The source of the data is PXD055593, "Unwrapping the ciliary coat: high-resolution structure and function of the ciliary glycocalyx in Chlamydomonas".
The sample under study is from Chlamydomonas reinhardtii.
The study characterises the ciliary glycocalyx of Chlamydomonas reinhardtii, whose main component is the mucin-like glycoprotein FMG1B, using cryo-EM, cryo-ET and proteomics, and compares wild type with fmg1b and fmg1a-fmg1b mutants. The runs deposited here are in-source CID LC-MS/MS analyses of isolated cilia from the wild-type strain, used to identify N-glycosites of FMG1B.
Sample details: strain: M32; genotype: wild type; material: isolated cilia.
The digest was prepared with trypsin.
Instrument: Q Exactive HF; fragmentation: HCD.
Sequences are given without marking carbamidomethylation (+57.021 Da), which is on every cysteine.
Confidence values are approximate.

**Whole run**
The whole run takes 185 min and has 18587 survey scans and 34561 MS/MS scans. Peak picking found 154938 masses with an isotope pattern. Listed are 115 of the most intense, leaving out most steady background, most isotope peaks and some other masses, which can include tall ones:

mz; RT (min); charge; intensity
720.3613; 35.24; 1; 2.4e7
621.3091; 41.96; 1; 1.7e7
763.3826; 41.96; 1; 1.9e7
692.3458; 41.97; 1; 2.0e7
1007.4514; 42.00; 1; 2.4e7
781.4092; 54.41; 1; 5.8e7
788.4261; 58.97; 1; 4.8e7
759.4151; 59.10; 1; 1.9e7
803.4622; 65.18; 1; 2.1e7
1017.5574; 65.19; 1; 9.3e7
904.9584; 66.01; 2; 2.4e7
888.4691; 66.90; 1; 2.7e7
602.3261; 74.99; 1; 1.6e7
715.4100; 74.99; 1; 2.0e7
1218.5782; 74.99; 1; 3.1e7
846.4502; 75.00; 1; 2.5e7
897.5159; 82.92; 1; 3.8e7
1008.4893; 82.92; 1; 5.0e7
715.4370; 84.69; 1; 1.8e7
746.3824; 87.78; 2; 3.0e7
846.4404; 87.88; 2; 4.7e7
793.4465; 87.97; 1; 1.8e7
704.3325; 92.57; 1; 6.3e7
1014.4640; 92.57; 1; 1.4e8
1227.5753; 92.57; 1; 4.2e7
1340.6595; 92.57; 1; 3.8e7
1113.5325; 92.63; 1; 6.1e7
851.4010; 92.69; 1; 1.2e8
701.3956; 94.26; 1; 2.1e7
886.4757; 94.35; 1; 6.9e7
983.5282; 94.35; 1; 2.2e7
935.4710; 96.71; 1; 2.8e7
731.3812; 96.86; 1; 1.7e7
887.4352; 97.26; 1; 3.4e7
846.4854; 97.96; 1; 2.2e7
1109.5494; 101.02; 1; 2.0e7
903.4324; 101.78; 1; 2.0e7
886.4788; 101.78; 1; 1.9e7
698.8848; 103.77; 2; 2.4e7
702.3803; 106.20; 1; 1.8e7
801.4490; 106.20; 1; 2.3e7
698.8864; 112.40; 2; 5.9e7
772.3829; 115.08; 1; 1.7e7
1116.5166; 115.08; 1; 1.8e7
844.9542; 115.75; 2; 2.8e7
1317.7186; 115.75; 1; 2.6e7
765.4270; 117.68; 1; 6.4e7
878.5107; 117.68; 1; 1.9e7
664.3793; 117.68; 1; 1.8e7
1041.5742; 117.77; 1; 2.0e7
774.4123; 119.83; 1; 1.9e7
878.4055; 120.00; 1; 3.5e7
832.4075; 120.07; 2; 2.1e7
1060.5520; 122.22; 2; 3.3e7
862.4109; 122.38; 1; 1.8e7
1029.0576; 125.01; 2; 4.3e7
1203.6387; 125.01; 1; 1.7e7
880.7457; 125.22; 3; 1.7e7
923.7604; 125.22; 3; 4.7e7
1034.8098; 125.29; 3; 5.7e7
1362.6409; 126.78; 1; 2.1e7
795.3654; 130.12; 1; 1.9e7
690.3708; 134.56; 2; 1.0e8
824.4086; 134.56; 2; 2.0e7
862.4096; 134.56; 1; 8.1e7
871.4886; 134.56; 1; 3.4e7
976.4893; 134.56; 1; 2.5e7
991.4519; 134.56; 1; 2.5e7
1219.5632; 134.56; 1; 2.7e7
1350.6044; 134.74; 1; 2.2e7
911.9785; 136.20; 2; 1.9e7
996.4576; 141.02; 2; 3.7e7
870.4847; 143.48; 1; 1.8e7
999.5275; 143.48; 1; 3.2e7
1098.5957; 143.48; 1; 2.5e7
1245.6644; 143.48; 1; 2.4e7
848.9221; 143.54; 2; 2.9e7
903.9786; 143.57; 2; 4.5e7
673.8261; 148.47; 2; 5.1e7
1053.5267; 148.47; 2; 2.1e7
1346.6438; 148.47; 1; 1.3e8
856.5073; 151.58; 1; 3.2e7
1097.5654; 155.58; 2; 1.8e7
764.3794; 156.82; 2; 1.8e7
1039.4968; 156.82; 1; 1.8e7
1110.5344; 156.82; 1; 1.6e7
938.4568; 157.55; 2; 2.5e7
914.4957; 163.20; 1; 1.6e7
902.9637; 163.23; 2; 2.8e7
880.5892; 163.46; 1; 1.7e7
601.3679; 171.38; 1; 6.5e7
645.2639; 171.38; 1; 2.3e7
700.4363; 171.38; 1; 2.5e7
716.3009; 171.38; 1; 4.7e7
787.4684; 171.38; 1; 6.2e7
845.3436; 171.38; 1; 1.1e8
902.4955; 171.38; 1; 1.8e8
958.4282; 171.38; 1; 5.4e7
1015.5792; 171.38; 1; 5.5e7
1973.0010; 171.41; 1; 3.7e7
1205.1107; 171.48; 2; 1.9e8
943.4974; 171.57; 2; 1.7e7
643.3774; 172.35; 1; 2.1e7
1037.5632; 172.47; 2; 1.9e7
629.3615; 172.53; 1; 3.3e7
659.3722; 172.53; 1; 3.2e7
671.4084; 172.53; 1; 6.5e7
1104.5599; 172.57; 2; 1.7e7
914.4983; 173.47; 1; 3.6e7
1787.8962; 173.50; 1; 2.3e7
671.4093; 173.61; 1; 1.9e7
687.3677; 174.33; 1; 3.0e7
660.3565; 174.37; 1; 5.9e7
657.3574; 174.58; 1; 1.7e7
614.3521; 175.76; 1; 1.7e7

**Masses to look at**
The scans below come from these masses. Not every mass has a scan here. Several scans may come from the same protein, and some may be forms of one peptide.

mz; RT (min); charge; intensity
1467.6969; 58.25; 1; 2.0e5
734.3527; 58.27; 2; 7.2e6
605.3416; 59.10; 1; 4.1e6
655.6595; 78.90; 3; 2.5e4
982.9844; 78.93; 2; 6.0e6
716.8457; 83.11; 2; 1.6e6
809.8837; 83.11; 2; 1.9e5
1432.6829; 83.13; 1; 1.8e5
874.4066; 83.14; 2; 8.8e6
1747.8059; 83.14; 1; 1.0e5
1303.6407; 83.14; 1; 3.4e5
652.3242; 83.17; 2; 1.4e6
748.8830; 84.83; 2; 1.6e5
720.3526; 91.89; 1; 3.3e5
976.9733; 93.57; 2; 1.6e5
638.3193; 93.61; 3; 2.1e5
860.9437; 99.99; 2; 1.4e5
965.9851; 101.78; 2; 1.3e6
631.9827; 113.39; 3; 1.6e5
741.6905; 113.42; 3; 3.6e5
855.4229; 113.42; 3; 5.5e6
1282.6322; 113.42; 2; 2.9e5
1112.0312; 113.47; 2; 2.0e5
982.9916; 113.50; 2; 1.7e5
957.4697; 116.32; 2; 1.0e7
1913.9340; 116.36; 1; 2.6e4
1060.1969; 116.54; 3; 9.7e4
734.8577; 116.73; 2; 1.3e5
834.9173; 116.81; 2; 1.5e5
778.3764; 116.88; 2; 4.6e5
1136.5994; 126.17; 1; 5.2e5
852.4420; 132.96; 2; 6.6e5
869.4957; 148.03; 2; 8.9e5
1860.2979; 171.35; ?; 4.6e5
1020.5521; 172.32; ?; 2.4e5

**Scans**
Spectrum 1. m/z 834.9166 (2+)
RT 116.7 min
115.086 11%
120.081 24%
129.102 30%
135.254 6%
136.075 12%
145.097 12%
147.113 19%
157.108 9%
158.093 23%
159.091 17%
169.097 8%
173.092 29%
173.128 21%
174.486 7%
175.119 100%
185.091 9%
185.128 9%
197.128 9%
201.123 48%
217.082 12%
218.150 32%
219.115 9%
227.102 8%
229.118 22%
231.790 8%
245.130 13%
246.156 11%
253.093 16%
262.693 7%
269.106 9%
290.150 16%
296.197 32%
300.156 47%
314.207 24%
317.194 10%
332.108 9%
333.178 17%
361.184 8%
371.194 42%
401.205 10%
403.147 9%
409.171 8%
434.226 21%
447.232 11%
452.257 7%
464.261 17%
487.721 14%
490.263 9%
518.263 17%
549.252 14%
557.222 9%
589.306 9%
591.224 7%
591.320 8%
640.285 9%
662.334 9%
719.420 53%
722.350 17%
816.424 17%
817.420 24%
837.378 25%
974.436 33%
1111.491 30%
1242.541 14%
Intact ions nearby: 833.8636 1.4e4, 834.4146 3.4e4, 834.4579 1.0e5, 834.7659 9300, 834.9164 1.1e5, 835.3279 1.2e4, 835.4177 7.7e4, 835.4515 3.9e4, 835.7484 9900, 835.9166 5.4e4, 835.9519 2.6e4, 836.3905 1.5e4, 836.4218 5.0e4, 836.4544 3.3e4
Identified fragments:
120.08	imm F
157.11	y1-H2O
158.09	y1-NH3
173.13	a2
175.12	y1
201.12	b2
246.16	y2
290.15	int. FAA
296.20	b3-H2O
314.21	b3
317.19	y3
447.23	y4-NH3
464.26	y4
487.72	y8++
722.35	y6
837.38	y7
974.44	y8
1111.49	y9
1242.54	y10
Putative peptide: LSILMHHDEEFAAR
Confidence in the match: 0.99
Other contenders: none
Protein: Fungal lipase-type domain-containing protein (CHLRE_09g390615v5, A0A2K3DE56)

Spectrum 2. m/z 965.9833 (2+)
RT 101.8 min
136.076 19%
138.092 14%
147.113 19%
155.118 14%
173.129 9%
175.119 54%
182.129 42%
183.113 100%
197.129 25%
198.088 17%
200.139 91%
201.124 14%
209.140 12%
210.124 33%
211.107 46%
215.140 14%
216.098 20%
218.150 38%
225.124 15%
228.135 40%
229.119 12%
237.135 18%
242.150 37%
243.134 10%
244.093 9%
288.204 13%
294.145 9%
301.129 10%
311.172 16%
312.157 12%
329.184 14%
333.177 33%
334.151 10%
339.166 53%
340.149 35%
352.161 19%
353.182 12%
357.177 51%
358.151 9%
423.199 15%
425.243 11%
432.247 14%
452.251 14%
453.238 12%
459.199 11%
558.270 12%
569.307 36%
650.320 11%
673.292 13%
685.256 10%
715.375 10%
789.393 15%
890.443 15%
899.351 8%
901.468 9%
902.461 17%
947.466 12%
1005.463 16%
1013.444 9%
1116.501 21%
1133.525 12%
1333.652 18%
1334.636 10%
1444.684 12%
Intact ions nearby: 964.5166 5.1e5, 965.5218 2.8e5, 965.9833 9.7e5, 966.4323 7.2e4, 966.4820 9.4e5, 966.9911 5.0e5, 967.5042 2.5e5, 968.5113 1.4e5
Identified fragments:
136.08	imm Y
147.11	y1
198.09	int. QS-H2O
200.14	a2
201.12	y2-NH3
209.14	int. HV-CO
210.12	b2-H2O
211.11	b2-NH3
215.14	int. EL-CO
216.10	int. QS
218.15	y2
225.12	int. EL-H2O
228.14	b2
229.12	int. VE
237.14	int. HV
242.15	int. LQ
243.13	int. EL
244.09	int. QD
301.13	int. YH
329.18	a3
333.18	y3
339.17	b3-H2O
340.15	b3-NH3
352.16	int. HVD
357.18	b3
358.15	int. GYH
423.20	int. HVDA
432.25	y4
452.25	b4-H2O
453.24	b4-NH3
459.20	int. TGYH
558.27	y10-H2O++
569.31	y5
789.39	y7
890.44	y8
1005.46	y9
1116.50	y10-NH3
1133.53	y10
1333.65	y12
1444.68	y13-NH3
Putative peptide: QVELQSLQDTGYHVDAK
Confidence in the match: 0.99
Other contenders: none
Protein: Fungal lipase-type domain-containing protein (CHLRE_09g390615v5, A0A2K3DE56)

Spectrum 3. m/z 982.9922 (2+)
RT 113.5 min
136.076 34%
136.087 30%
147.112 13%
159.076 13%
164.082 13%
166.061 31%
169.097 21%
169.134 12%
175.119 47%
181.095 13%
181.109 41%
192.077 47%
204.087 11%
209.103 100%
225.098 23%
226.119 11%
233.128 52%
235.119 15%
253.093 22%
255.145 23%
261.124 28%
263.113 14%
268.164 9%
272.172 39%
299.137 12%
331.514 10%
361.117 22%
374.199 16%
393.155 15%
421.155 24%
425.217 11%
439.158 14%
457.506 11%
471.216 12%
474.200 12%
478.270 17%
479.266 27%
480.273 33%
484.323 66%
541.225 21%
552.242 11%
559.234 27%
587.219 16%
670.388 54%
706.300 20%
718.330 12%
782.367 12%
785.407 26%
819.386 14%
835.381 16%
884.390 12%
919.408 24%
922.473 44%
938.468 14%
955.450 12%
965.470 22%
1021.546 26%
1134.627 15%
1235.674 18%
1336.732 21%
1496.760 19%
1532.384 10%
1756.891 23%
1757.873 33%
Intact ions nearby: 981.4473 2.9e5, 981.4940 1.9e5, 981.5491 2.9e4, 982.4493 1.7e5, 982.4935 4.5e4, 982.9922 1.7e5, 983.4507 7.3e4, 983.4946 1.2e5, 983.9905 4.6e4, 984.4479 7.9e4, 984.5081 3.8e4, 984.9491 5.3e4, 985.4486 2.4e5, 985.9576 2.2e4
Identified fragments:
136.08	imm Y
175.12	y1
181.11	a2
209.10	b2
225.10	int. HD-CO
233.13	int. PY-CO
235.12	int. HP
253.09	int. HD
255.15	y2-NH3
261.12	int. PY
272.17	y2
421.16	int. PYC
439.16	int. HDAD
484.32	y4
670.39	y6
785.41	y7
922.47	y8
938.47	y16-H2O++
1021.55	y9
1134.63	y10
1235.67	y11
1336.73	y12
1496.76	y13
1756.89	y15
Putative peptide: AHPYCTTIVHDADLVPR
Confidence in the match: 0.99
Other contenders: none
Protein: Fungal lipase-type domain-containing protein (CHLRE_09g390615v5, A0A2K3DE56)

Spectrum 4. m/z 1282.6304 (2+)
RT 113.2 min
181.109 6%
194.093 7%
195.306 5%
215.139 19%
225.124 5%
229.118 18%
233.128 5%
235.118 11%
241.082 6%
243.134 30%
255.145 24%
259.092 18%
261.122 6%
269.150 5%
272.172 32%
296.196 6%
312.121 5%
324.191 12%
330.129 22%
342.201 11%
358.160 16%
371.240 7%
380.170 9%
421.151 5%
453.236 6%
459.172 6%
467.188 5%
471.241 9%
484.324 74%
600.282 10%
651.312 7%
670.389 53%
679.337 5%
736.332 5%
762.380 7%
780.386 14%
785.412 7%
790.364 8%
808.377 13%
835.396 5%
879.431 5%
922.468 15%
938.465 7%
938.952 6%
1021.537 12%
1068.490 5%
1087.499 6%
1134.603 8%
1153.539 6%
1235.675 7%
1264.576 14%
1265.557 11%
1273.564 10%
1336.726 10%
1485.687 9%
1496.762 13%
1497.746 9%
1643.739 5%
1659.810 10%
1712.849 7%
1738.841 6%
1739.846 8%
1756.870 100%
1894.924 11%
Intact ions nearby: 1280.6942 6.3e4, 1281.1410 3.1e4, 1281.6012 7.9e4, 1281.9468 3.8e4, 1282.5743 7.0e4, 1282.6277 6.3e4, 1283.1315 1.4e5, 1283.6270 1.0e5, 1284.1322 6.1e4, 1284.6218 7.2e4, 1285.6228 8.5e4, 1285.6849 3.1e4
Compared with scan 3, this peptide measures about 599.28 Da heavier. Recurring here: scan 3's y6, y7, y8, y9, y11, y12, y13 and y15. Moved by the same mass: that scan's b2 to 808.38 (b7 here).
Identified fragments:
215.14	a2
225.12	b2-H2O
229.12	int. VE
233.13	int. PY-CO
235.12	int. HP
241.08	int. EE-H2O
243.13	b2
255.15	y2-NH3
259.09	int. EE
261.12	int. PY
272.17	y2
312.12	int. EEA-H2O
324.19	b3-H2O
330.13	int. EEA
342.20	b3
358.16	int. VEE
371.24	y3
421.15	int. PYC
453.24	b4-H2O
467.19	int. EEAH
471.24	b4
484.32	y4
600.28	b5
670.39	y6
736.33	int. PYCTTI
780.39	a7
785.41	y7
790.36	b7-H2O
808.38	b7
922.47	y8
938.47	y16-H2O++
938.95	y16-NH3++
1021.54	y9
1068.49	b9
1235.68	y11
1336.73	y12
1496.76	y13
1659.81	y14
1738.84	y15-H2O
1739.85	y15-NH3
1756.87	y15
Putative peptide: ELVEEAHPYCTTIVHDADLVPR
Confidence in the match: 0.99
Other contenders: none
Protein: Fungal lipase-type domain-containing protein (CHLRE_09g390615v5, A0A2K3DE56)

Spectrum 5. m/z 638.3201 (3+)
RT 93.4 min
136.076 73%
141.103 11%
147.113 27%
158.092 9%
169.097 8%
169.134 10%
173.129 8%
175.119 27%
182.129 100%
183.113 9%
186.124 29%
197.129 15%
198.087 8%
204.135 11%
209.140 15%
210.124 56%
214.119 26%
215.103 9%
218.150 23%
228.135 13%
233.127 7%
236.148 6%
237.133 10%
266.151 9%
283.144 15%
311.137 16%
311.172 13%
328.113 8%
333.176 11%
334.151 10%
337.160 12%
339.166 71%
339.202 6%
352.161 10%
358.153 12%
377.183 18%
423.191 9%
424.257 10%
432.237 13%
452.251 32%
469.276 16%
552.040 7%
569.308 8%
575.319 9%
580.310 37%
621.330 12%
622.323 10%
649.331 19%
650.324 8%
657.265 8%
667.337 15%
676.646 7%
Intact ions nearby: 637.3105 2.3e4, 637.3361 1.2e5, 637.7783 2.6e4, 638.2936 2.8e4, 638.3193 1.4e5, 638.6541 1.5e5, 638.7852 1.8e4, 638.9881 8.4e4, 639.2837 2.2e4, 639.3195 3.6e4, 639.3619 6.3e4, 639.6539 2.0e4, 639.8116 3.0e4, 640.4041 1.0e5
Identified fragments:
136.08	imm Y
147.11	y1
209.14	int. HV-CO
210.12	b2-H2O
215.10	int. VD
218.15	y2
228.14	b2
237.13	int. HV
311.17	a3
333.18	y3
339.17	b3
352.16	int. HVD
358.15	int. GYH
424.26	a4
452.25	b4
569.31	y5
580.31	b5
649.33	b6-H2O
650.32	b6-NH3
667.34	b6
Putative peptide: QVE(-18.01)LQSLQDTGYHVDAK
Confidence in the match: 0.45
Other contenders: QVELQS(-18.01)LQDTGYHVDAK (prob. 0.30); QVELQSLQD(-18.01)TGYHVDAK (prob. 0.05); QVELQSLQDT(-18.01)GYHVDAK (prob. 0.05)
The fragments leave the site open.
Protein: Fungal lipase-type domain-containing protein (CHLRE_09g390615v5, A0A2K3DE56)

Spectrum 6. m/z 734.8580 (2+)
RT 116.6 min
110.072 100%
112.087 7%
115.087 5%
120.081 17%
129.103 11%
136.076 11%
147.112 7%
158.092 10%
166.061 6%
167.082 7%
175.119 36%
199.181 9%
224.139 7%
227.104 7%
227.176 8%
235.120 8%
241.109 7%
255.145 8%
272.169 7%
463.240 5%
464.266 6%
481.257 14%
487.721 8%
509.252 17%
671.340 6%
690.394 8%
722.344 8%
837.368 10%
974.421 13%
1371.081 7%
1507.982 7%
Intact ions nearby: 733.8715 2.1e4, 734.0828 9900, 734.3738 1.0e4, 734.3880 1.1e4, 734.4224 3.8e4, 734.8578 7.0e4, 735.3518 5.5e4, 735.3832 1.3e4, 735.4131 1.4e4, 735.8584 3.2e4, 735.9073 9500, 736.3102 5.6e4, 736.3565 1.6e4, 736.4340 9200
Relative to scan 1, this peptide measures about 200.12 Da lighter. Shared peaks include that scan's y1, y4, y6, y7, y8 and y8++.
Identified fragments:
110.07	imm H
112.09	imm R-NH3
120.08	imm F
158.09	y1-NH3
175.12	y1
199.18	a2
227.18	b2
464.27	y4
487.72	y8++
722.34	y6
837.37	y7
974.42	y8
Putative peptide: ILMHHDEEFAAR
Confidence in the match: 0.99
Other contenders: none
Protein: Fungal lipase-type domain-containing protein (CHLRE_09g390615v5, A0A2K3DE56)

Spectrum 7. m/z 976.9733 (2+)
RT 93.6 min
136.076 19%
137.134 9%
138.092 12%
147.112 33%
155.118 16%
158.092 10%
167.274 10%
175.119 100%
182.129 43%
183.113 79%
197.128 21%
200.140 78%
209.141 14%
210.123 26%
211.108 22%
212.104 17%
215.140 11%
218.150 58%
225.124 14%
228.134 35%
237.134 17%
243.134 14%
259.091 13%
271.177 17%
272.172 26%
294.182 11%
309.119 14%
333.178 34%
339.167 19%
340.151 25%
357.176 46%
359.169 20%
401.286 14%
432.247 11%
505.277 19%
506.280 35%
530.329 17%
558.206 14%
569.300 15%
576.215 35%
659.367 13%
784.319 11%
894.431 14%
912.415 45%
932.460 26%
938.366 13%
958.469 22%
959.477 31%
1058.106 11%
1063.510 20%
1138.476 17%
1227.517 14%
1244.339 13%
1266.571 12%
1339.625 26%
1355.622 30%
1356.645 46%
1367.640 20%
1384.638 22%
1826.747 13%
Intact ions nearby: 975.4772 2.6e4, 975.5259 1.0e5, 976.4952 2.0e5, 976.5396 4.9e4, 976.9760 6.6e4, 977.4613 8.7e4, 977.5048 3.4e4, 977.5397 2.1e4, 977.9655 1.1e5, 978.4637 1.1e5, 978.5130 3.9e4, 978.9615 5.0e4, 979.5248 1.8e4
Against scan 2, the neutral mass is about 21.98 Da heavier. Shared peaks include that scan's b2, b3, y1, y2, y3, y4 and y5. Moved by the same mass: that scan's y12 to 1355.62.
Identified fragments:
136.08	imm Y
147.11	y1
200.14	a2
210.12	b2-H2O
211.11	b2-NH3
218.15	y2
228.13	b2
333.18	y3
339.17	b3-H2O
340.15	b3-NH3
357.18	b3
432.25	y4
569.30	y5
1063.51	b9
1138.48	y10-NH3
1355.62	y12
1356.65	a12
1384.64	b12
Putative peptide: QVELQSLQDTGYHVDAK, carrying a sodium ion in place of a proton (+21.982 Da) at an undetermined site
Confidence in the match: 0.90
Other contenders: none
Protein: Fungal lipase-type domain-containing protein (CHLRE_09g390615v5, A0A2K3DE56)

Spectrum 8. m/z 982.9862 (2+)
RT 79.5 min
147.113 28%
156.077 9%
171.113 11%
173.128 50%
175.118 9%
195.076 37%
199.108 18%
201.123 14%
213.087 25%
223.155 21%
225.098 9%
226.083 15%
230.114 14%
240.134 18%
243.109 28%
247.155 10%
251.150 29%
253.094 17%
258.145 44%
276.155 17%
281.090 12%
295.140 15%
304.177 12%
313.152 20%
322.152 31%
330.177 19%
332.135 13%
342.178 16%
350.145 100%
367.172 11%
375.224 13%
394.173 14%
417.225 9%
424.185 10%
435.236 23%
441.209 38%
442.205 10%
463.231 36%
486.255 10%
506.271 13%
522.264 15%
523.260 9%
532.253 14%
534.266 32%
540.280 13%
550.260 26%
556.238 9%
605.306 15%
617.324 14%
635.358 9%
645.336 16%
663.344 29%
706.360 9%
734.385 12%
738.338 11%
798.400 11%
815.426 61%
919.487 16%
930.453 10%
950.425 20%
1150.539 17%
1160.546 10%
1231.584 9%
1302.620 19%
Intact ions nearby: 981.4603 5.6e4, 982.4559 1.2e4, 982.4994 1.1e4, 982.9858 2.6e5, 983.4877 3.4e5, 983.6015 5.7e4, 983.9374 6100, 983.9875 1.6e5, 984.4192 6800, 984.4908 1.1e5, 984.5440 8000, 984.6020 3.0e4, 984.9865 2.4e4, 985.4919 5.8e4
Identified fragments:
147.11	y1
173.13	a2
201.12	b2
258.15	y2-H2O
276.16	y2
295.14	int. PTN-H2O
313.15	int. PTN
342.18	int. NQV
350.15	int. PDH
375.22	y3
441.21	int. PTNQ
463.23	int. LPDH
486.26	y4-NH3
522.26	a5
532.25	b5-H2O
534.27	int. PDHLA
540.28	int. PTNQV
550.26	b5
605.31	int. PDHLAA
617.32	y5
645.34	b6-H2O
663.34	b6
734.39	b7
798.40	y7-NH3
815.43	y7
930.45	y8
1150.54	b11
1160.55	y10
1231.58	y11
1302.62	y12
Putative peptide: SLPDHLAATEDPTNQVEK
Confidence in the match: 0.98
Other contenders: none
Protein: Fungal lipase-type domain-containing protein (CHLRE_09g390615v5, A0A2K3DE56)

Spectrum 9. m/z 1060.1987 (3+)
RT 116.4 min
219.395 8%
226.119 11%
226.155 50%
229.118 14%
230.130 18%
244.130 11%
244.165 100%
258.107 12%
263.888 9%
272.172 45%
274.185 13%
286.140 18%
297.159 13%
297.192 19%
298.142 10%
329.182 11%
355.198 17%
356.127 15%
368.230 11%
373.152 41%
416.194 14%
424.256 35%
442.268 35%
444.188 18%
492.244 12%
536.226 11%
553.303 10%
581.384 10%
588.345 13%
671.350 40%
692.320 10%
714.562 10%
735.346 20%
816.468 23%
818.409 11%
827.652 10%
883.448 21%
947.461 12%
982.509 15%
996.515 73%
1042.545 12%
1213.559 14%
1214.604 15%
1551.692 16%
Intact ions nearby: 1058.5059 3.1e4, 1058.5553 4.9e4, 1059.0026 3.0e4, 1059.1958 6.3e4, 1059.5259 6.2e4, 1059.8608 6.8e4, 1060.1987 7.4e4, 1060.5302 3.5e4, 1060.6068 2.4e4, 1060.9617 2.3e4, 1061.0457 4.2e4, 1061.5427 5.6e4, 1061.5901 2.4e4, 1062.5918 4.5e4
Identified fragments:
226.16	y2-H2O
230.13	a2
244.17	y2
286.14	int. DAV
297.19	int. PKA
298.14	int. AEP
368.23	int. PKAA
373.15	b3
416.19	a4
424.26	y4-H2O
442.27	y4
444.19	b4
553.30	y5-H2O
947.46	y9
Putative peptide: WADAVYDKEEVEDPKAALVVSM(+15.99)AAEPTPK as its M+3 isotope
Confidence in the match: 0.60
Other contenders: none
Protein: Fungal lipase-type domain-containing protein (CHLRE_09g390615v5, A0A2K3DE56), if the peptide is right

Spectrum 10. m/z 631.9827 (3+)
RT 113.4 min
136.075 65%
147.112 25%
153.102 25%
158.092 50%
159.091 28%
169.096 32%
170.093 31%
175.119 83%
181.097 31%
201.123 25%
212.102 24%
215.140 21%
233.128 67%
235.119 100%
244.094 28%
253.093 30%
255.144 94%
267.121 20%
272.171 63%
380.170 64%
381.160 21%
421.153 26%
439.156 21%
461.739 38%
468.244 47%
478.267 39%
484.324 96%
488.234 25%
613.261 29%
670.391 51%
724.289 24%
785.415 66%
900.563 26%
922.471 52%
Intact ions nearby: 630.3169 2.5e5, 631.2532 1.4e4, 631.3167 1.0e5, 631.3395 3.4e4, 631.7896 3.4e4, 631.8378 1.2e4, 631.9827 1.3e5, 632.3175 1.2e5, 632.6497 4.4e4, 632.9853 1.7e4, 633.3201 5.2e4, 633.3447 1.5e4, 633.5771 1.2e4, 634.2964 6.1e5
Relative to scan 3, this peptide measures about 71.04 Da lighter. Recurring here: scan 3's y1, y2, y4, y6, y7 and y8.
Identified fragments:
136.08	imm Y
158.09	y1-NH3
175.12	y1
215.14	int. TI
235.12	b2
253.09	int. HD
255.14	y2-NH3
272.17	y2
380.17	b3-H2O
421.15	int. PYC
439.16	int. HDAD
461.74	y8++
484.32	y4
670.39	y6
785.42	y7
922.47	y8
Putative peptide: HPYCTTIVHDADLVPR
Confidence in the match: 0.90
Other contenders: none
Protein: Fungal lipase-type domain-containing protein (CHLRE_09g390615v5, A0A2K3DE56)

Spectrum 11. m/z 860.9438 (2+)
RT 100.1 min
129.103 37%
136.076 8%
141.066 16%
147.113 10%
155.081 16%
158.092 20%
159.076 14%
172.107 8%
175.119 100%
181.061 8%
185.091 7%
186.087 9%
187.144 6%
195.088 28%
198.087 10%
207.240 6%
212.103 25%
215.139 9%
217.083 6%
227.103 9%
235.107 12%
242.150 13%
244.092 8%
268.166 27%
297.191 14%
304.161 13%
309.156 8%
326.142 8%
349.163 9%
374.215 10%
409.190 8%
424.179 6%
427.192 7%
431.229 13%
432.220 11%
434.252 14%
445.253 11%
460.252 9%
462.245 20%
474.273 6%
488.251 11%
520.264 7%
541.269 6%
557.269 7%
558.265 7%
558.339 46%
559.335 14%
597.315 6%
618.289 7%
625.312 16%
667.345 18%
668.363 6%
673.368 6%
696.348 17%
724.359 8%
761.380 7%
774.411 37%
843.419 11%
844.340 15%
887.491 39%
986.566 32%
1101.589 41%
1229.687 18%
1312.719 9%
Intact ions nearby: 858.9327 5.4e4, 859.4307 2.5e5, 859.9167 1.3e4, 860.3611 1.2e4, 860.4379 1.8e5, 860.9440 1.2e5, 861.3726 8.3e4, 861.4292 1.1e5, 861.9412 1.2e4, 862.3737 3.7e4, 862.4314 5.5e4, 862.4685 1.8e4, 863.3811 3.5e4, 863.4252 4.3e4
Identified fragments:
141.07	b2-H2O
158.09	y1-NH3
159.08	b2
175.12	y1
186.09	int. AN
187.14	int. LT-CO
212.10	b3-H2O
215.14	int. LT
217.08	int. TD
242.15	int. LAG
326.14	b4-H2O
374.22	y4
427.19	b5-CH4SO
445.25	y5
558.34	y6
673.37	y7
774.41	y8
887.49	y9
986.57	y10
1101.59	y11
1229.69	y12
1312.72	y13-CH4SO
Putative peptide: GTANM(+15.99)KDVLTDLAGAAR as its M+1 isotope
Confidence in the match: 0.98
Other contenders: none
Protein: Fungal lipase-type domain-containing protein (CHLRE_09g390615v5, A0A2K3DE56)

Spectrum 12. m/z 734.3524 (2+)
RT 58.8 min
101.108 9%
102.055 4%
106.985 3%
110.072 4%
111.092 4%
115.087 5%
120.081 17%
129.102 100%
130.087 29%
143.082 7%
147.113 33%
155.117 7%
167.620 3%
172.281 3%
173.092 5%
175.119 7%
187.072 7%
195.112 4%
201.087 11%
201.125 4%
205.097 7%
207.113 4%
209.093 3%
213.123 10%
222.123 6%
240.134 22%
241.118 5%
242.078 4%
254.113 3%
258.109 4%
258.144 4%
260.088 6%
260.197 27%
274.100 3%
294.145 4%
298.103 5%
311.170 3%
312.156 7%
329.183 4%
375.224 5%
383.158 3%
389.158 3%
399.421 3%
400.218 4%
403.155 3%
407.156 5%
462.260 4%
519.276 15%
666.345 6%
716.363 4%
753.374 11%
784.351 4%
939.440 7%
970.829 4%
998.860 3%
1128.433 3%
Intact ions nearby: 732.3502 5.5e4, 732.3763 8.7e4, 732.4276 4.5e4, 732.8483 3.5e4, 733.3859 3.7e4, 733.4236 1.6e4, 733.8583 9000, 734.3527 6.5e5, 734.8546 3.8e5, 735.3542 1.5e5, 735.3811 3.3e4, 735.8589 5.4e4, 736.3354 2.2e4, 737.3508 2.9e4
Identified fragments:
101.11	a1
102.06	imm E
115.09	int. AA-CO
120.08	imm F
129.10	y1-H2O
130.09	y1-NH3
143.08	int. AA
147.11	y1
173.09	int. EA-CO
187.07	int. EG
201.09	int. EA
205.10	int. FG
240.13	b2-H2O
241.12	b2-NH3
242.08	int. GSD-H2O
258.11	int. AEG
258.14	b2
260.09	int. GSD
260.20	y2
311.17	b3-H2O
312.16	b3-NH3
329.18	b3
375.22	y3
400.22	b4
407.16	int. FGSD
519.28	y5
666.35	y6
753.37	y7
784.35	b8-H2O
939.44	y9
Putative peptide: KEAAEGESFGSDLK
Confidence in the match: 0.99
Other contenders: none
Protein: Fungal lipase-type domain-containing protein (CHLRE_09g390615v5, A0A2K3DE56)

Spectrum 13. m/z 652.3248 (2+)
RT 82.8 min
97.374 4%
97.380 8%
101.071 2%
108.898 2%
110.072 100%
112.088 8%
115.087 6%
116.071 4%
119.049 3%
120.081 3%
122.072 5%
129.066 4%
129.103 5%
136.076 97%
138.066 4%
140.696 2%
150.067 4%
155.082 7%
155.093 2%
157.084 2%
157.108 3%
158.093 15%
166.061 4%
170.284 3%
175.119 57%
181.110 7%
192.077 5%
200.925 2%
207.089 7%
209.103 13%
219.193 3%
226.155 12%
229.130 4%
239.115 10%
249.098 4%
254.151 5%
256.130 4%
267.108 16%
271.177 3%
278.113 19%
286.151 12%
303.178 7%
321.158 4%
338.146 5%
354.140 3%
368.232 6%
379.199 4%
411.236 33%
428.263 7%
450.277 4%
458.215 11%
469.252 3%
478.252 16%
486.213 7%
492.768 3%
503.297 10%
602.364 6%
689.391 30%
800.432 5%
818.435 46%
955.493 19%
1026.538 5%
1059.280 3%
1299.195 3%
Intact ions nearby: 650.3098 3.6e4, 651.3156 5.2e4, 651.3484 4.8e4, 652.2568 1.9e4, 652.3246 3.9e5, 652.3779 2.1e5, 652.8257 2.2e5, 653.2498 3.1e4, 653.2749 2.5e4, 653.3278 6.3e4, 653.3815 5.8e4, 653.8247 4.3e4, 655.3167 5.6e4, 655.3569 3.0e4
Identified fragments:
101.07	int. GA-CO
110.07	imm H
112.09	imm R-NH3
129.07	int. GA
136.08	imm Y
157.11	y1-H2O
158.09	y1-NH3
175.12	y1
181.11	int. AH-CO
209.10	int. AH
229.13	y2-NH3
239.12	int. HE-CO
249.10	int. HE-H2O
267.11	int. HE
278.11	b3
286.15	y3-NH3
303.18	y3
338.15	int. AHE
354.14	int. HES
458.22	a5
469.25	y9-H2O++
478.25	y9++
486.21	b5
503.30	y5
602.36	y6
689.39	y7
800.43	y8-H2O
818.44	y8
955.49	y9
1026.54	y10
Putative peptide: GGYAHESVSLGAR
Confidence in the match: 0.99
Other contenders: none
Protein: Fungal lipase-type domain-containing protein (CHLRE_09g390615v5, A0A2K3DE56)

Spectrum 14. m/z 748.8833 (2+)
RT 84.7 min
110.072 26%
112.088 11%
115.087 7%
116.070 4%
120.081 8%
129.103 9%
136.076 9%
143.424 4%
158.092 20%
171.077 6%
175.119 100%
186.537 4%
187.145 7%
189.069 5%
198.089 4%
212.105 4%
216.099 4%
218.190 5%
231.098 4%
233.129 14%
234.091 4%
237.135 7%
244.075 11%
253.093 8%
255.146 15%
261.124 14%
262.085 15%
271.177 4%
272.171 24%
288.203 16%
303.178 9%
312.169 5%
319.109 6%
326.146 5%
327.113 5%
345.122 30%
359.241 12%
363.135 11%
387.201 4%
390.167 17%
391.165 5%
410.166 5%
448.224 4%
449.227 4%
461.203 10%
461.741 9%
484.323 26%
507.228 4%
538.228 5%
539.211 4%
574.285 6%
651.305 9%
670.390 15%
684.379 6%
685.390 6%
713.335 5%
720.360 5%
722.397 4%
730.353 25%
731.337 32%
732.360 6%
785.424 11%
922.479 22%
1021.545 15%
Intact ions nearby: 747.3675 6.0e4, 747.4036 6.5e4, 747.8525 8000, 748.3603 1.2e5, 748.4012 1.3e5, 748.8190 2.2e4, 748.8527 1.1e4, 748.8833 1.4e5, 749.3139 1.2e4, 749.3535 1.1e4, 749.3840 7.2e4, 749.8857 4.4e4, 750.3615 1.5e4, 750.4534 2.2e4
Against scan 10, this peptide measures about 397.17 Da lighter. Recurring here: scan 10's y1, y2, y4, y6, y7, y8 and y8++.
Identified fragments:
110.07	imm H
112.09	imm R-NH3
158.09	y1-NH3
175.12	y1
234.09	a2
237.14	int. VH
244.08	b2-H2O
253.09	int. HD
255.15	y2-NH3
262.09	b2
272.17	y2
345.12	b3-H2O
363.14	b3
461.74	y8++
484.32	y4
507.23	b9++
670.39	y6
785.42	y7
922.48	y8
1021.55	y9
Putative peptide: CTTIVHDADLVPR
Confidence in the match: 0.99
Other contenders: none
Protein: Fungal lipase-type domain-containing protein (CHLRE_09g390615v5, A0A2K3DE56)

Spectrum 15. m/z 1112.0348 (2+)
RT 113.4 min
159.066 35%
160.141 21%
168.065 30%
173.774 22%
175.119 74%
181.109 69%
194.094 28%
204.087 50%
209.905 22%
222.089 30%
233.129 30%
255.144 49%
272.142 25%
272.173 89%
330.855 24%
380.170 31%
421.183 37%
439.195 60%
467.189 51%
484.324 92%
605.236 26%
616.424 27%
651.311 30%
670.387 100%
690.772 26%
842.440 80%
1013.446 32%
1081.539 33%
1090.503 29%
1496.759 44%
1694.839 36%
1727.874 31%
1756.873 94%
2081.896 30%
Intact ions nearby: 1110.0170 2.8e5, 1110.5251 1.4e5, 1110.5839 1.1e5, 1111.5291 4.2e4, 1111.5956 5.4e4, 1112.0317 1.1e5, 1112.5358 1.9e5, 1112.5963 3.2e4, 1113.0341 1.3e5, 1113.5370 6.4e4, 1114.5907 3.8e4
Compared with scan 3, this peptide measures about 258.09 Da heavier. Shared peaks include scan 3's y1, y2, y4, y6, y13 and y15. Moved by the same mass: scan 3's b2 to 467.19 (b4 here).
Identified fragments:
175.12	y1
255.14	y2-NH3
272.17	y2
439.20	a4
467.19	b4
484.32	y4
670.39	y6
1496.76	y13
1756.87	y15
Putative peptide: EEAHPYCTTIVHDADLVPR
Confidence in the match: 0.90
Other contenders: none
Protein: Fungal lipase-type domain-containing protein (CHLRE_09g390615v5, A0A2K3DE56)

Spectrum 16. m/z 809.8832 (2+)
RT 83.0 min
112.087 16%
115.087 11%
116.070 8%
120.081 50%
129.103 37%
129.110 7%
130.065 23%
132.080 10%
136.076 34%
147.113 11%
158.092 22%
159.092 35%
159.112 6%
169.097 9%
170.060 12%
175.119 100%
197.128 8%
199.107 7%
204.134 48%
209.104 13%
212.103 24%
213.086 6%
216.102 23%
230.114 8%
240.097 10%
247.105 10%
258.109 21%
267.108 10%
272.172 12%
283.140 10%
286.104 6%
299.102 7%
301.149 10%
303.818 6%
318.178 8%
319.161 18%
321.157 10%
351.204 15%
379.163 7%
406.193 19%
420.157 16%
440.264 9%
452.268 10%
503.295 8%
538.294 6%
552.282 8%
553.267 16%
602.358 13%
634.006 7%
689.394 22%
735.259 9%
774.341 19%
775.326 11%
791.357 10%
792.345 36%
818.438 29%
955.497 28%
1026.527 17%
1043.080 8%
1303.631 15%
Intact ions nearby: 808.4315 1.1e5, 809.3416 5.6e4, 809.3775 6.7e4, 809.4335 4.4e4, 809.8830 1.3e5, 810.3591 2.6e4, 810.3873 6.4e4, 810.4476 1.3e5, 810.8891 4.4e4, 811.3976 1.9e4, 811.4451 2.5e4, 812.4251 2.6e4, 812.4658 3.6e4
Relative to scan 13, the neutral mass is about 315.12 Da heavier. Recurring here: scan 13's y1, y5, y6, y7, y8, y9 and y10.
Identified fragments:
112.09	imm R-NH3
136.08	imm Y
158.09	y1-NH3
159.09	imm W
175.12	y1
503.30	y5
602.36	y6
689.39	y7
818.44	y8
955.50	y9
1026.53	y10
1303.63	y13
Putative peptide: WEGGYAHESVSLGAR
Confidence in the match: 0.99
Other contenders: none
Protein: Fungal lipase-type domain-containing protein (CHLRE_09g390615v5, A0A2K3DE56)

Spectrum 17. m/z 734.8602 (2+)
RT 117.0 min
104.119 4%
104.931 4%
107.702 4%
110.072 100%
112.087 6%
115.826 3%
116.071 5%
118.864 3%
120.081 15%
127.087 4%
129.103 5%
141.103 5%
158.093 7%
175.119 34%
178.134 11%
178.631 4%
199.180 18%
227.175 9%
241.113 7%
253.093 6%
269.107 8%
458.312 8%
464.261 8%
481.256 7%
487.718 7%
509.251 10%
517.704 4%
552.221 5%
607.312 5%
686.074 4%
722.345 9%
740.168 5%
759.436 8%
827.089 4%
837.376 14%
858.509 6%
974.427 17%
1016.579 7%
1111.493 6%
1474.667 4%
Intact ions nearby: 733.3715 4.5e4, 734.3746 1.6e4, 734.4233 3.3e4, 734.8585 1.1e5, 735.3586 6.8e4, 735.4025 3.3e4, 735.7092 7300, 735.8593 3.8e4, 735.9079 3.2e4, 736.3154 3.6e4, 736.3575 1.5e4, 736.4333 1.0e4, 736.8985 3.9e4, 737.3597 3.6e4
The same precursor as scan 6 and at about the same time. Shared peaks include that scan's b2, y1, y4, y6, y7, y8 and y8++.
Identified fragments:
110.07	imm H
112.09	imm R-NH3
120.08	imm F
158.09	y1-NH3
175.12	y1
199.18	a2
227.18	b2
241.11	int. MH-CO
253.09	int. HD
269.11	int. MH
464.26	y4
487.72	y8++
722.35	y6
837.38	y7
974.43	y8
1111.49	y9
Putative peptide: ILMHHDEEFAAR
Confidence in the match: 0.99
Other contenders: none
Protein: Fungal lipase-type domain-containing protein (CHLRE_09g390615v5, A0A2K3DE56)

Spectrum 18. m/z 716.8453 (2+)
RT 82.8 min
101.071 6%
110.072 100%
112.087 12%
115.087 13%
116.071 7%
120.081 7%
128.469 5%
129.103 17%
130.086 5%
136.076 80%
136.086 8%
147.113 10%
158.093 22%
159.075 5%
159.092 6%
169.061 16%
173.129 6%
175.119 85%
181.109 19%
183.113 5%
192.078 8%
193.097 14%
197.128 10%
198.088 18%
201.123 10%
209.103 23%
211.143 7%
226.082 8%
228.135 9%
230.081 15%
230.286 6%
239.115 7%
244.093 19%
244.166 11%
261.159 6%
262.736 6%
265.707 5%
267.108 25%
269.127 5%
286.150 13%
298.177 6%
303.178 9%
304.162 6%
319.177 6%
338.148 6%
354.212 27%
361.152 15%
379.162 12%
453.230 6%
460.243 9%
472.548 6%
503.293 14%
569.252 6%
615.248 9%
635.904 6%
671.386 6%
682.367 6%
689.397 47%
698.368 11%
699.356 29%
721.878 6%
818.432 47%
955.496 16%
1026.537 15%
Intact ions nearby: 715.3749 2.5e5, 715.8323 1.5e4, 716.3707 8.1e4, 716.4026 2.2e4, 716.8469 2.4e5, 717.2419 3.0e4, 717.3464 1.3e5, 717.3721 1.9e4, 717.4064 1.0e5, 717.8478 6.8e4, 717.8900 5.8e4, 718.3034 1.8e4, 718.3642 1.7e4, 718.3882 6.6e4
Compared with scan 13, this peptide measures about 129.04 Da heavier. Shared peaks include scan 13's y1, y3, y5, y7, y8, y9 and y10. Shifted by that mass: that scan's b5 to 615.25 (b6 here).
Identified fragments:
110.07	imm H
112.09	imm R-NH3
136.08	imm Y
158.09	y1-NH3
159.08	a2
169.06	b2-H2O
173.13	int. SL-CO
175.12	y1
181.11	int. AH-CO
183.11	int. SL-H2O
201.12	int. SL
209.10	int. AH
226.08	b3-H2O
239.12	int. HE-CO
244.09	b3
267.11	int. HE
286.15	y3-NH3
303.18	y3
338.15	int. AHE
503.29	y5
615.25	b6
671.39	y7-H2O
689.40	y7
818.43	y8
955.50	y9
1026.54	y10
Putative peptide: EGGYAHESVSLGAR
Confidence in the match: 0.99
Other contenders: none
Protein: Fungal lipase-type domain-containing protein (CHLRE_09g390615v5, A0A2K3DE56)

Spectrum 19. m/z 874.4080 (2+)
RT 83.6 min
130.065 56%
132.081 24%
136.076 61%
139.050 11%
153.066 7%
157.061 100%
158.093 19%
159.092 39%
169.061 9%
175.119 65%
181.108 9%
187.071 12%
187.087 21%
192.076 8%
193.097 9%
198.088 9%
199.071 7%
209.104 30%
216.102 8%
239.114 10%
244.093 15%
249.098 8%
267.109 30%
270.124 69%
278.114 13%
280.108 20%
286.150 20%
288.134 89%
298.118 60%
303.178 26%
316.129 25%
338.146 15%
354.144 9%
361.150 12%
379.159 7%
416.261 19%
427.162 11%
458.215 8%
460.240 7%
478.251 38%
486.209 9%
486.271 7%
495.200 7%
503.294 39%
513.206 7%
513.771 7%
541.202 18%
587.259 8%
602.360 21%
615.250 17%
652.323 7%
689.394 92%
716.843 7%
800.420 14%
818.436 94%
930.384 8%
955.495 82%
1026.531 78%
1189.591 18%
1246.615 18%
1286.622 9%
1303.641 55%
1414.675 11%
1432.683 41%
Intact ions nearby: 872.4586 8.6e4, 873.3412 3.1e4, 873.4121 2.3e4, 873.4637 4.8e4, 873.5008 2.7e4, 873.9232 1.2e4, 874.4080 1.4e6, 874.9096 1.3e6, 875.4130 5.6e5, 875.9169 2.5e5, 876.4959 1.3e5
Relative to scan 16, the neutral mass is about 129.05 Da heavier. Shared peaks include that scan's y1, y5, y6, y7, y8, y9, y10 and y13.
Identified fragments:
136.08	imm Y
158.09	y1-NH3
159.09	imm W
169.06	int. EG-H2O
175.12	y1
181.11	int. AH-CO
187.07	int. EG
209.10	int. AH
239.11	int. HE-CO
244.09	int. EGG
249.10	int. HE-H2O
267.11	int. HE
278.11	int. GGY
286.15	y3-NH3
288.13	a2
298.12	b2-H2O
303.18	y3
316.13	b2
338.15	int. AHE
416.26	y4
427.16	b3-H2O
478.25	y9++
486.27	y5-NH3
503.29	y5
513.77	y10++
541.20	b5-H2O
602.36	y6
652.32	y13++
689.39	y7
716.84	y14++
800.42	y8-H2O
818.44	y8
955.50	y9
1026.53	y10
1189.59	y11
1246.62	y12
1286.62	y13-NH3
1303.64	y13
1414.68	y14-H2O
1432.68	y14
Putative peptide: EWEGGYAHESVSLGAR
Confidence in the match: 0.99
Other contenders: none
Protein: Fungal lipase-type domain-containing protein (CHLRE_09g390615v5, A0A2K3DE56)

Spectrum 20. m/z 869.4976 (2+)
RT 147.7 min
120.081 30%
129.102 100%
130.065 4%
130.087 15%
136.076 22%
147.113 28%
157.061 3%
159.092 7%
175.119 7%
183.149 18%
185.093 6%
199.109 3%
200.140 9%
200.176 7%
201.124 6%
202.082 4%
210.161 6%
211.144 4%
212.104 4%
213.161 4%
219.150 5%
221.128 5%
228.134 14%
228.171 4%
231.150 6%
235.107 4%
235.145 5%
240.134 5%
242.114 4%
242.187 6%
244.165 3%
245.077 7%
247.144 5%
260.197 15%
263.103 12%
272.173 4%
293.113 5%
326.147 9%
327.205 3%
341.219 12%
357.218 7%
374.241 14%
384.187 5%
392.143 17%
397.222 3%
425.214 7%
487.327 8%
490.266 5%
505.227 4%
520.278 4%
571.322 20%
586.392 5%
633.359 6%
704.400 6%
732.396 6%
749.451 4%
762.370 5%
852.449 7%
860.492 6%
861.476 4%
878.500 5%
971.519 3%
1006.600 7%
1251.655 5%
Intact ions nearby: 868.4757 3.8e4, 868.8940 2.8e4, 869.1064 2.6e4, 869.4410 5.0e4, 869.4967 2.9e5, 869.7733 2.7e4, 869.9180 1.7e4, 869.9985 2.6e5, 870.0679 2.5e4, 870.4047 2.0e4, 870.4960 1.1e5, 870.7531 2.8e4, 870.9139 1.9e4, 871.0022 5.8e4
Identified fragments:
120.08	imm F
129.10	y1-H2O
130.09	y1-NH3
136.08	imm Y
147.11	y1
200.18	a2
210.16	b2-H2O
211.14	b2-NH3
228.17	b2
242.19	y2-H2O
260.20	y2
327.21	int. VLN
341.22	int. LNL
357.22	y3-NH3
374.24	y3
392.14	int. FDE
487.33	y4
490.27	b4
505.23	int. FDEI
520.28	int. KEYV
586.39	y5
704.40	a6
732.40	b6
749.45	y6
860.49	b7
861.48	y7-NH3
878.50	y7
971.52	b8-H2O
1006.60	y8
1251.66	b10
Putative peptide: KVFDEIKEYVLNLK
Confidence in the match: 0.99
Other contenders: none
Protein: Fungal lipase-type domain-containing protein (CHLRE_09g390615v5, A0A2K3DE56)

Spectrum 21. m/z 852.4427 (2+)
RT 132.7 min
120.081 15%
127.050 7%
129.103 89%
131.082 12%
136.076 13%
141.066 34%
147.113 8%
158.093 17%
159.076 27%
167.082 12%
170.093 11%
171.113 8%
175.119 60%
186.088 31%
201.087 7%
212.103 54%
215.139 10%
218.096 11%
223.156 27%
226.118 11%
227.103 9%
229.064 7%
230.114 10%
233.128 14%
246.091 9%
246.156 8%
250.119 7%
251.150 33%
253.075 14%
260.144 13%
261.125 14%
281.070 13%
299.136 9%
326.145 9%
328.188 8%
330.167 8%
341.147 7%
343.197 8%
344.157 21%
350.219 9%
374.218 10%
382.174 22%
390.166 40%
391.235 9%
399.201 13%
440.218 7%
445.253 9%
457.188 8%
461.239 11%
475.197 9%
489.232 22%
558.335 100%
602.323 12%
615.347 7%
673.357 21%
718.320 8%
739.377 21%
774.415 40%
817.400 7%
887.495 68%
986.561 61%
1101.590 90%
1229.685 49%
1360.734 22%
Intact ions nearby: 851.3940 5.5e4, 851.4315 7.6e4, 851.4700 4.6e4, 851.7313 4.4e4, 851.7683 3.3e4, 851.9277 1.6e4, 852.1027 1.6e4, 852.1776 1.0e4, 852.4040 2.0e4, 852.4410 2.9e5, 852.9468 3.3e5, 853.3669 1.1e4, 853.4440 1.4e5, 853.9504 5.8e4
Identified fragments:
131.08	a2
141.07	b2-H2O
158.09	y1-NH3
159.08	b2
175.12	y1
186.09	int. AN
212.10	b3-H2O
215.14	int. LT
218.10	int. NM-CO
230.11	b3
246.09	int. NM
246.16	y2
260.14	int. MK
326.15	b4-H2O
328.19	int. DVL
330.17	int. LTD
343.20	int. KDV
344.16	b4
374.22	y4
445.25	y5
457.19	b5-H2O
475.20	b5
558.34	y6
615.35	y12++
673.36	y7
718.32	b7
774.42	y8
887.50	y9
986.56	y10
1101.59	y11
1229.69	y12
1360.73	y13
Putative peptide: GTANMKDVLTDLAGAAR
Confidence in the match: 0.99
Other contenders: none
Protein: Fungal lipase-type domain-containing protein (CHLRE_09g390615v5, A0A2K3DE56)

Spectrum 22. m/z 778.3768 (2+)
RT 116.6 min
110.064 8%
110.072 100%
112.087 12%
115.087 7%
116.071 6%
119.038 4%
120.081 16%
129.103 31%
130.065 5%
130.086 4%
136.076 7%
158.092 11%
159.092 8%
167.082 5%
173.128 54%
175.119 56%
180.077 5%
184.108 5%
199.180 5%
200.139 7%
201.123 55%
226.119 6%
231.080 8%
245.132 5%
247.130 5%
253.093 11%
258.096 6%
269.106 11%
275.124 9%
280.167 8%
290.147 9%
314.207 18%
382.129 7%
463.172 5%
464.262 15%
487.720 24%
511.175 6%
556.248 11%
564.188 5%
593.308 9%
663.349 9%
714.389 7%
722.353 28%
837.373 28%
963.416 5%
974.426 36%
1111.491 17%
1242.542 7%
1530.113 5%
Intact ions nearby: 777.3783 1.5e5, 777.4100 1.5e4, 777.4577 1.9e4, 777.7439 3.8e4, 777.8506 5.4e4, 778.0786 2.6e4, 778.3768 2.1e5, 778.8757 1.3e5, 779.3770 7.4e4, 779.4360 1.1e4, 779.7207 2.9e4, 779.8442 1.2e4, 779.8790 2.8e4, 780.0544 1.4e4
Relative to scan 17, this peptide measures about 87.03 Da heavier. Shared peaks include scan 17's y1, y4, y6, y7, y8, y8++ and y9. Shifted by that mass: scan 17's b2 to 314.21 (b3 here).
Identified fragments:
110.07	imm H
112.09	imm R-NH3
120.08	imm F
158.09	y1-NH3
173.13	a2
175.12	y1
201.12	b2
245.13	int. LM
247.13	int. HH-CO
253.09	int. HD
269.11	int. MH
275.12	int. HH
290.15	int. FAA
314.21	b3
464.26	y4
487.72	y8++
511.18	int. HDEE
556.25	y9++
593.31	y5
722.35	y6
837.37	y7
974.43	y8
1111.49	y9
1242.54	y10
Putative peptide: SILMHHDEEFAAR
Confidence in the match: 0.99
Other contenders: none
Protein: Fungal lipase-type domain-containing protein (CHLRE_09g390615v5, A0A2K3DE56)

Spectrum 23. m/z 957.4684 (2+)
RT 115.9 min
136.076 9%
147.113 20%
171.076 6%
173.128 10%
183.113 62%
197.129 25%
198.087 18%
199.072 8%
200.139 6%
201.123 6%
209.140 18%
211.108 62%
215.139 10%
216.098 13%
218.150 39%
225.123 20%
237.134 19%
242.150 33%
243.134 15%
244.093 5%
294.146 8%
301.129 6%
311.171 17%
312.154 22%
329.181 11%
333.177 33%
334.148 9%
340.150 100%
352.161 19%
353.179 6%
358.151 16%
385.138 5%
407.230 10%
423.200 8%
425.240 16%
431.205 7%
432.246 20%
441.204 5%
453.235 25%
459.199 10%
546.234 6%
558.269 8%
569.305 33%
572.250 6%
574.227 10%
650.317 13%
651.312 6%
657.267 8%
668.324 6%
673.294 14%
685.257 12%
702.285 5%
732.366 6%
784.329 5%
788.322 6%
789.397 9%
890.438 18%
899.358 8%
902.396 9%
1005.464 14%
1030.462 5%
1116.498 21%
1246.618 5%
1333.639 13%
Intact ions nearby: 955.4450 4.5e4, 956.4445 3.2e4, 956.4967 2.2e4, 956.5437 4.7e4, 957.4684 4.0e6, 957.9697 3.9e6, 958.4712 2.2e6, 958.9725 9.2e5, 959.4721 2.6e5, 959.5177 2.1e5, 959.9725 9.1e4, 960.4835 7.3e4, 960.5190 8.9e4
Against scan 2, this peptide measures about 17.03 Da lighter. Shared peaks include that scan's y1, y2, y3, y4, y5, y8, y9 and y12. Moved by the same mass: scan 2's b2 to 211.11, b3 to 340.15.
Identified fragments:
136.08	imm Y
147.11	y1
183.11	a2
198.09	int. QS-H2O
200.14	y2-H2O
201.12	y2-NH3
209.14	int. HV-CO
211.11	b2
215.14	int. EL-CO
216.10	int. QS
218.15	y2
225.12	int. EL-H2O
237.13	int. HV
242.15	int. LQ
243.13	int. EL
244.09	int. QD
301.13	int. YH
311.17	int. LQS-H2O
312.15	a3
329.18	int. LQS
333.18	y3
340.15	b3
352.16	int. HVD
358.15	int. GYH
423.20	int. HVDA
425.24	a4
432.25	y4
453.24	b4
459.20	int. TGYH
569.31	y5
650.32	b6-H2O
668.32	b6
732.37	y6
890.44	y8
1005.46	y9
1116.50	y10-NH3
1246.62	y11
1333.64	y12
Putative peptide: (-17.03)-QVELQSLQDTGYHVDAK
Confidence in the match: 0.99
Other contenders: none
Protein: Fungal lipase-type domain-containing protein (CHLRE_09g390615v5, A0A2K3DE56)

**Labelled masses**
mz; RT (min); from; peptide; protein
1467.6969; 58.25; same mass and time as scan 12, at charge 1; KEAAEGESFGSDLK; Fungal lipase-type domain-containing protein (A0A2K3DE56)
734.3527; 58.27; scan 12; KEAAEGESFGSDLK; Fungal lipase-type domain-containing protein (A0A2K3DE56)
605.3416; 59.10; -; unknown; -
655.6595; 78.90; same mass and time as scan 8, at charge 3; SLPDHLAATEDPTNQVEK; Fungal lipase-type domain-containing protein (A0A2K3DE56)
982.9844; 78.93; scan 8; SLPDHLAATEDPTNQVEK; Fungal lipase-type domain-containing protein (A0A2K3DE56)
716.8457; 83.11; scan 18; EGGYAHESVSLGAR; Fungal lipase-type domain-containing protein (A0A2K3DE56)
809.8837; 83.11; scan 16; WEGGYAHESVSLGAR; Fungal lipase-type domain-containing protein (A0A2K3DE56)
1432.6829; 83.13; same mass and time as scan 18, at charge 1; EGGYAHESVSLGAR; Fungal lipase-type domain-containing protein (A0A2K3DE56)
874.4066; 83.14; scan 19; EWEGGYAHESVSLGAR; Fungal lipase-type domain-containing protein (A0A2K3DE56)
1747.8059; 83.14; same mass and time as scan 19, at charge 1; EWEGGYAHESVSLGAR; Fungal lipase-type domain-containing protein (A0A2K3DE56)
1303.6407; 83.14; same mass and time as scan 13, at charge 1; GGYAHESVSLGAR; Fungal lipase-type domain-containing protein (A0A2K3DE56)
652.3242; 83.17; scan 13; GGYAHESVSLGAR; Fungal lipase-type domain-containing protein (A0A2K3DE56)
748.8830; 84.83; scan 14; CTTIVHDADLVPR; Fungal lipase-type domain-containing protein (A0A2K3DE56)
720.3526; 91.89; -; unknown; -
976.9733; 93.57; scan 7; QVELQSLQDTGYHVDAK + a sodium ion in place of a proton (+21.982 Da) (site open); Fungal lipase-type domain-containing protein (A0A2K3DE56)
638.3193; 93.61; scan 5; QVE(-18.01)LQSLQDTGYHVDAK (site uncertain); Fungal lipase-type domain-containing protein (A0A2K3DE56)
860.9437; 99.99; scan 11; GTANM(+15.99)KDVLTDLAGAAR as its M+1 isotope; Fungal lipase-type domain-containing protein (A0A2K3DE56)
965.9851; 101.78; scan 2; QVELQSLQDTGYHVDAK; Fungal lipase-type domain-containing protein (A0A2K3DE56)
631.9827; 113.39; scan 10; HPYCTTIVHDADLVPR; Fungal lipase-type domain-containing protein (A0A2K3DE56)
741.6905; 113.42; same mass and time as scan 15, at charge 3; EEAHPYCTTIVHDADLVPR; Fungal lipase-type domain-containing protein (A0A2K3DE56)
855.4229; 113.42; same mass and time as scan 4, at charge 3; ELVEEAHPYCTTIVHDADLVPR; Fungal lipase-type domain-containing protein (A0A2K3DE56)
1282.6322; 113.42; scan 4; ELVEEAHPYCTTIVHDADLVPR; Fungal lipase-type domain-containing protein (A0A2K3DE56)
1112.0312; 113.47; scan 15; EEAHPYCTTIVHDADLVPR; Fungal lipase-type domain-containing protein (A0A2K3DE56)
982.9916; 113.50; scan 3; AHPYCTTIVHDADLVPR; Fungal lipase-type domain-containing protein (A0A2K3DE56)
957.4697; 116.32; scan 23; (-17.03)-QVELQSLQDTGYHVDAK; Fungal lipase-type domain-containing protein (A0A2K3DE56)
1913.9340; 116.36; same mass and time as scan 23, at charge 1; (-17.03)-QVELQSLQDTGYHVDAK; Fungal lipase-type domain-containing protein (A0A2K3DE56)
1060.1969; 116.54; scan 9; WADAVYDKEEVEDPKAALVVSM(+15.99)AAEPTPK as its M+3 isotope (uncertain); Fungal lipase-type domain-containing protein (A0A2K3DE56), if the peptide is right
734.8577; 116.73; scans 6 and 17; ILMHHDEEFAAR; Fungal lipase-type domain-containing protein (A0A2K3DE56)
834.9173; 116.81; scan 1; LSILMHHDEEFAAR; Fungal lipase-type domain-containing protein (A0A2K3DE56)
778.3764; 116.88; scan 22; SILMHHDEEFAAR; Fungal lipase-type domain-containing protein (A0A2K3DE56)
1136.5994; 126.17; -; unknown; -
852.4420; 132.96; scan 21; GTANMKDVLTDLAGAAR; Fungal lipase-type domain-containing protein (A0A2K3DE56)
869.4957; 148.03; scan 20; KVFDEIKEYVLNLK; Fungal lipase-type domain-containing protein (A0A2K3DE56)
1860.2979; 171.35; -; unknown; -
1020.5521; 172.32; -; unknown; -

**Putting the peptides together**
- Scans 1, 2, 3, 4, 5, 6, 7, 8, 10, 11, 12, 13, 14, 15, 16, 17, 18, 19, 20, 21, 22 and 23: 17 peptides of Fungal lipase-type domain-containing protein (CHLRE_09g390615v5, A0A2K3DE56). These scans cover residues 25-38, 53-70, 117-133, 200-246, 269-282 and 314-335 of its 483 residues. Scan 9 may belong here too.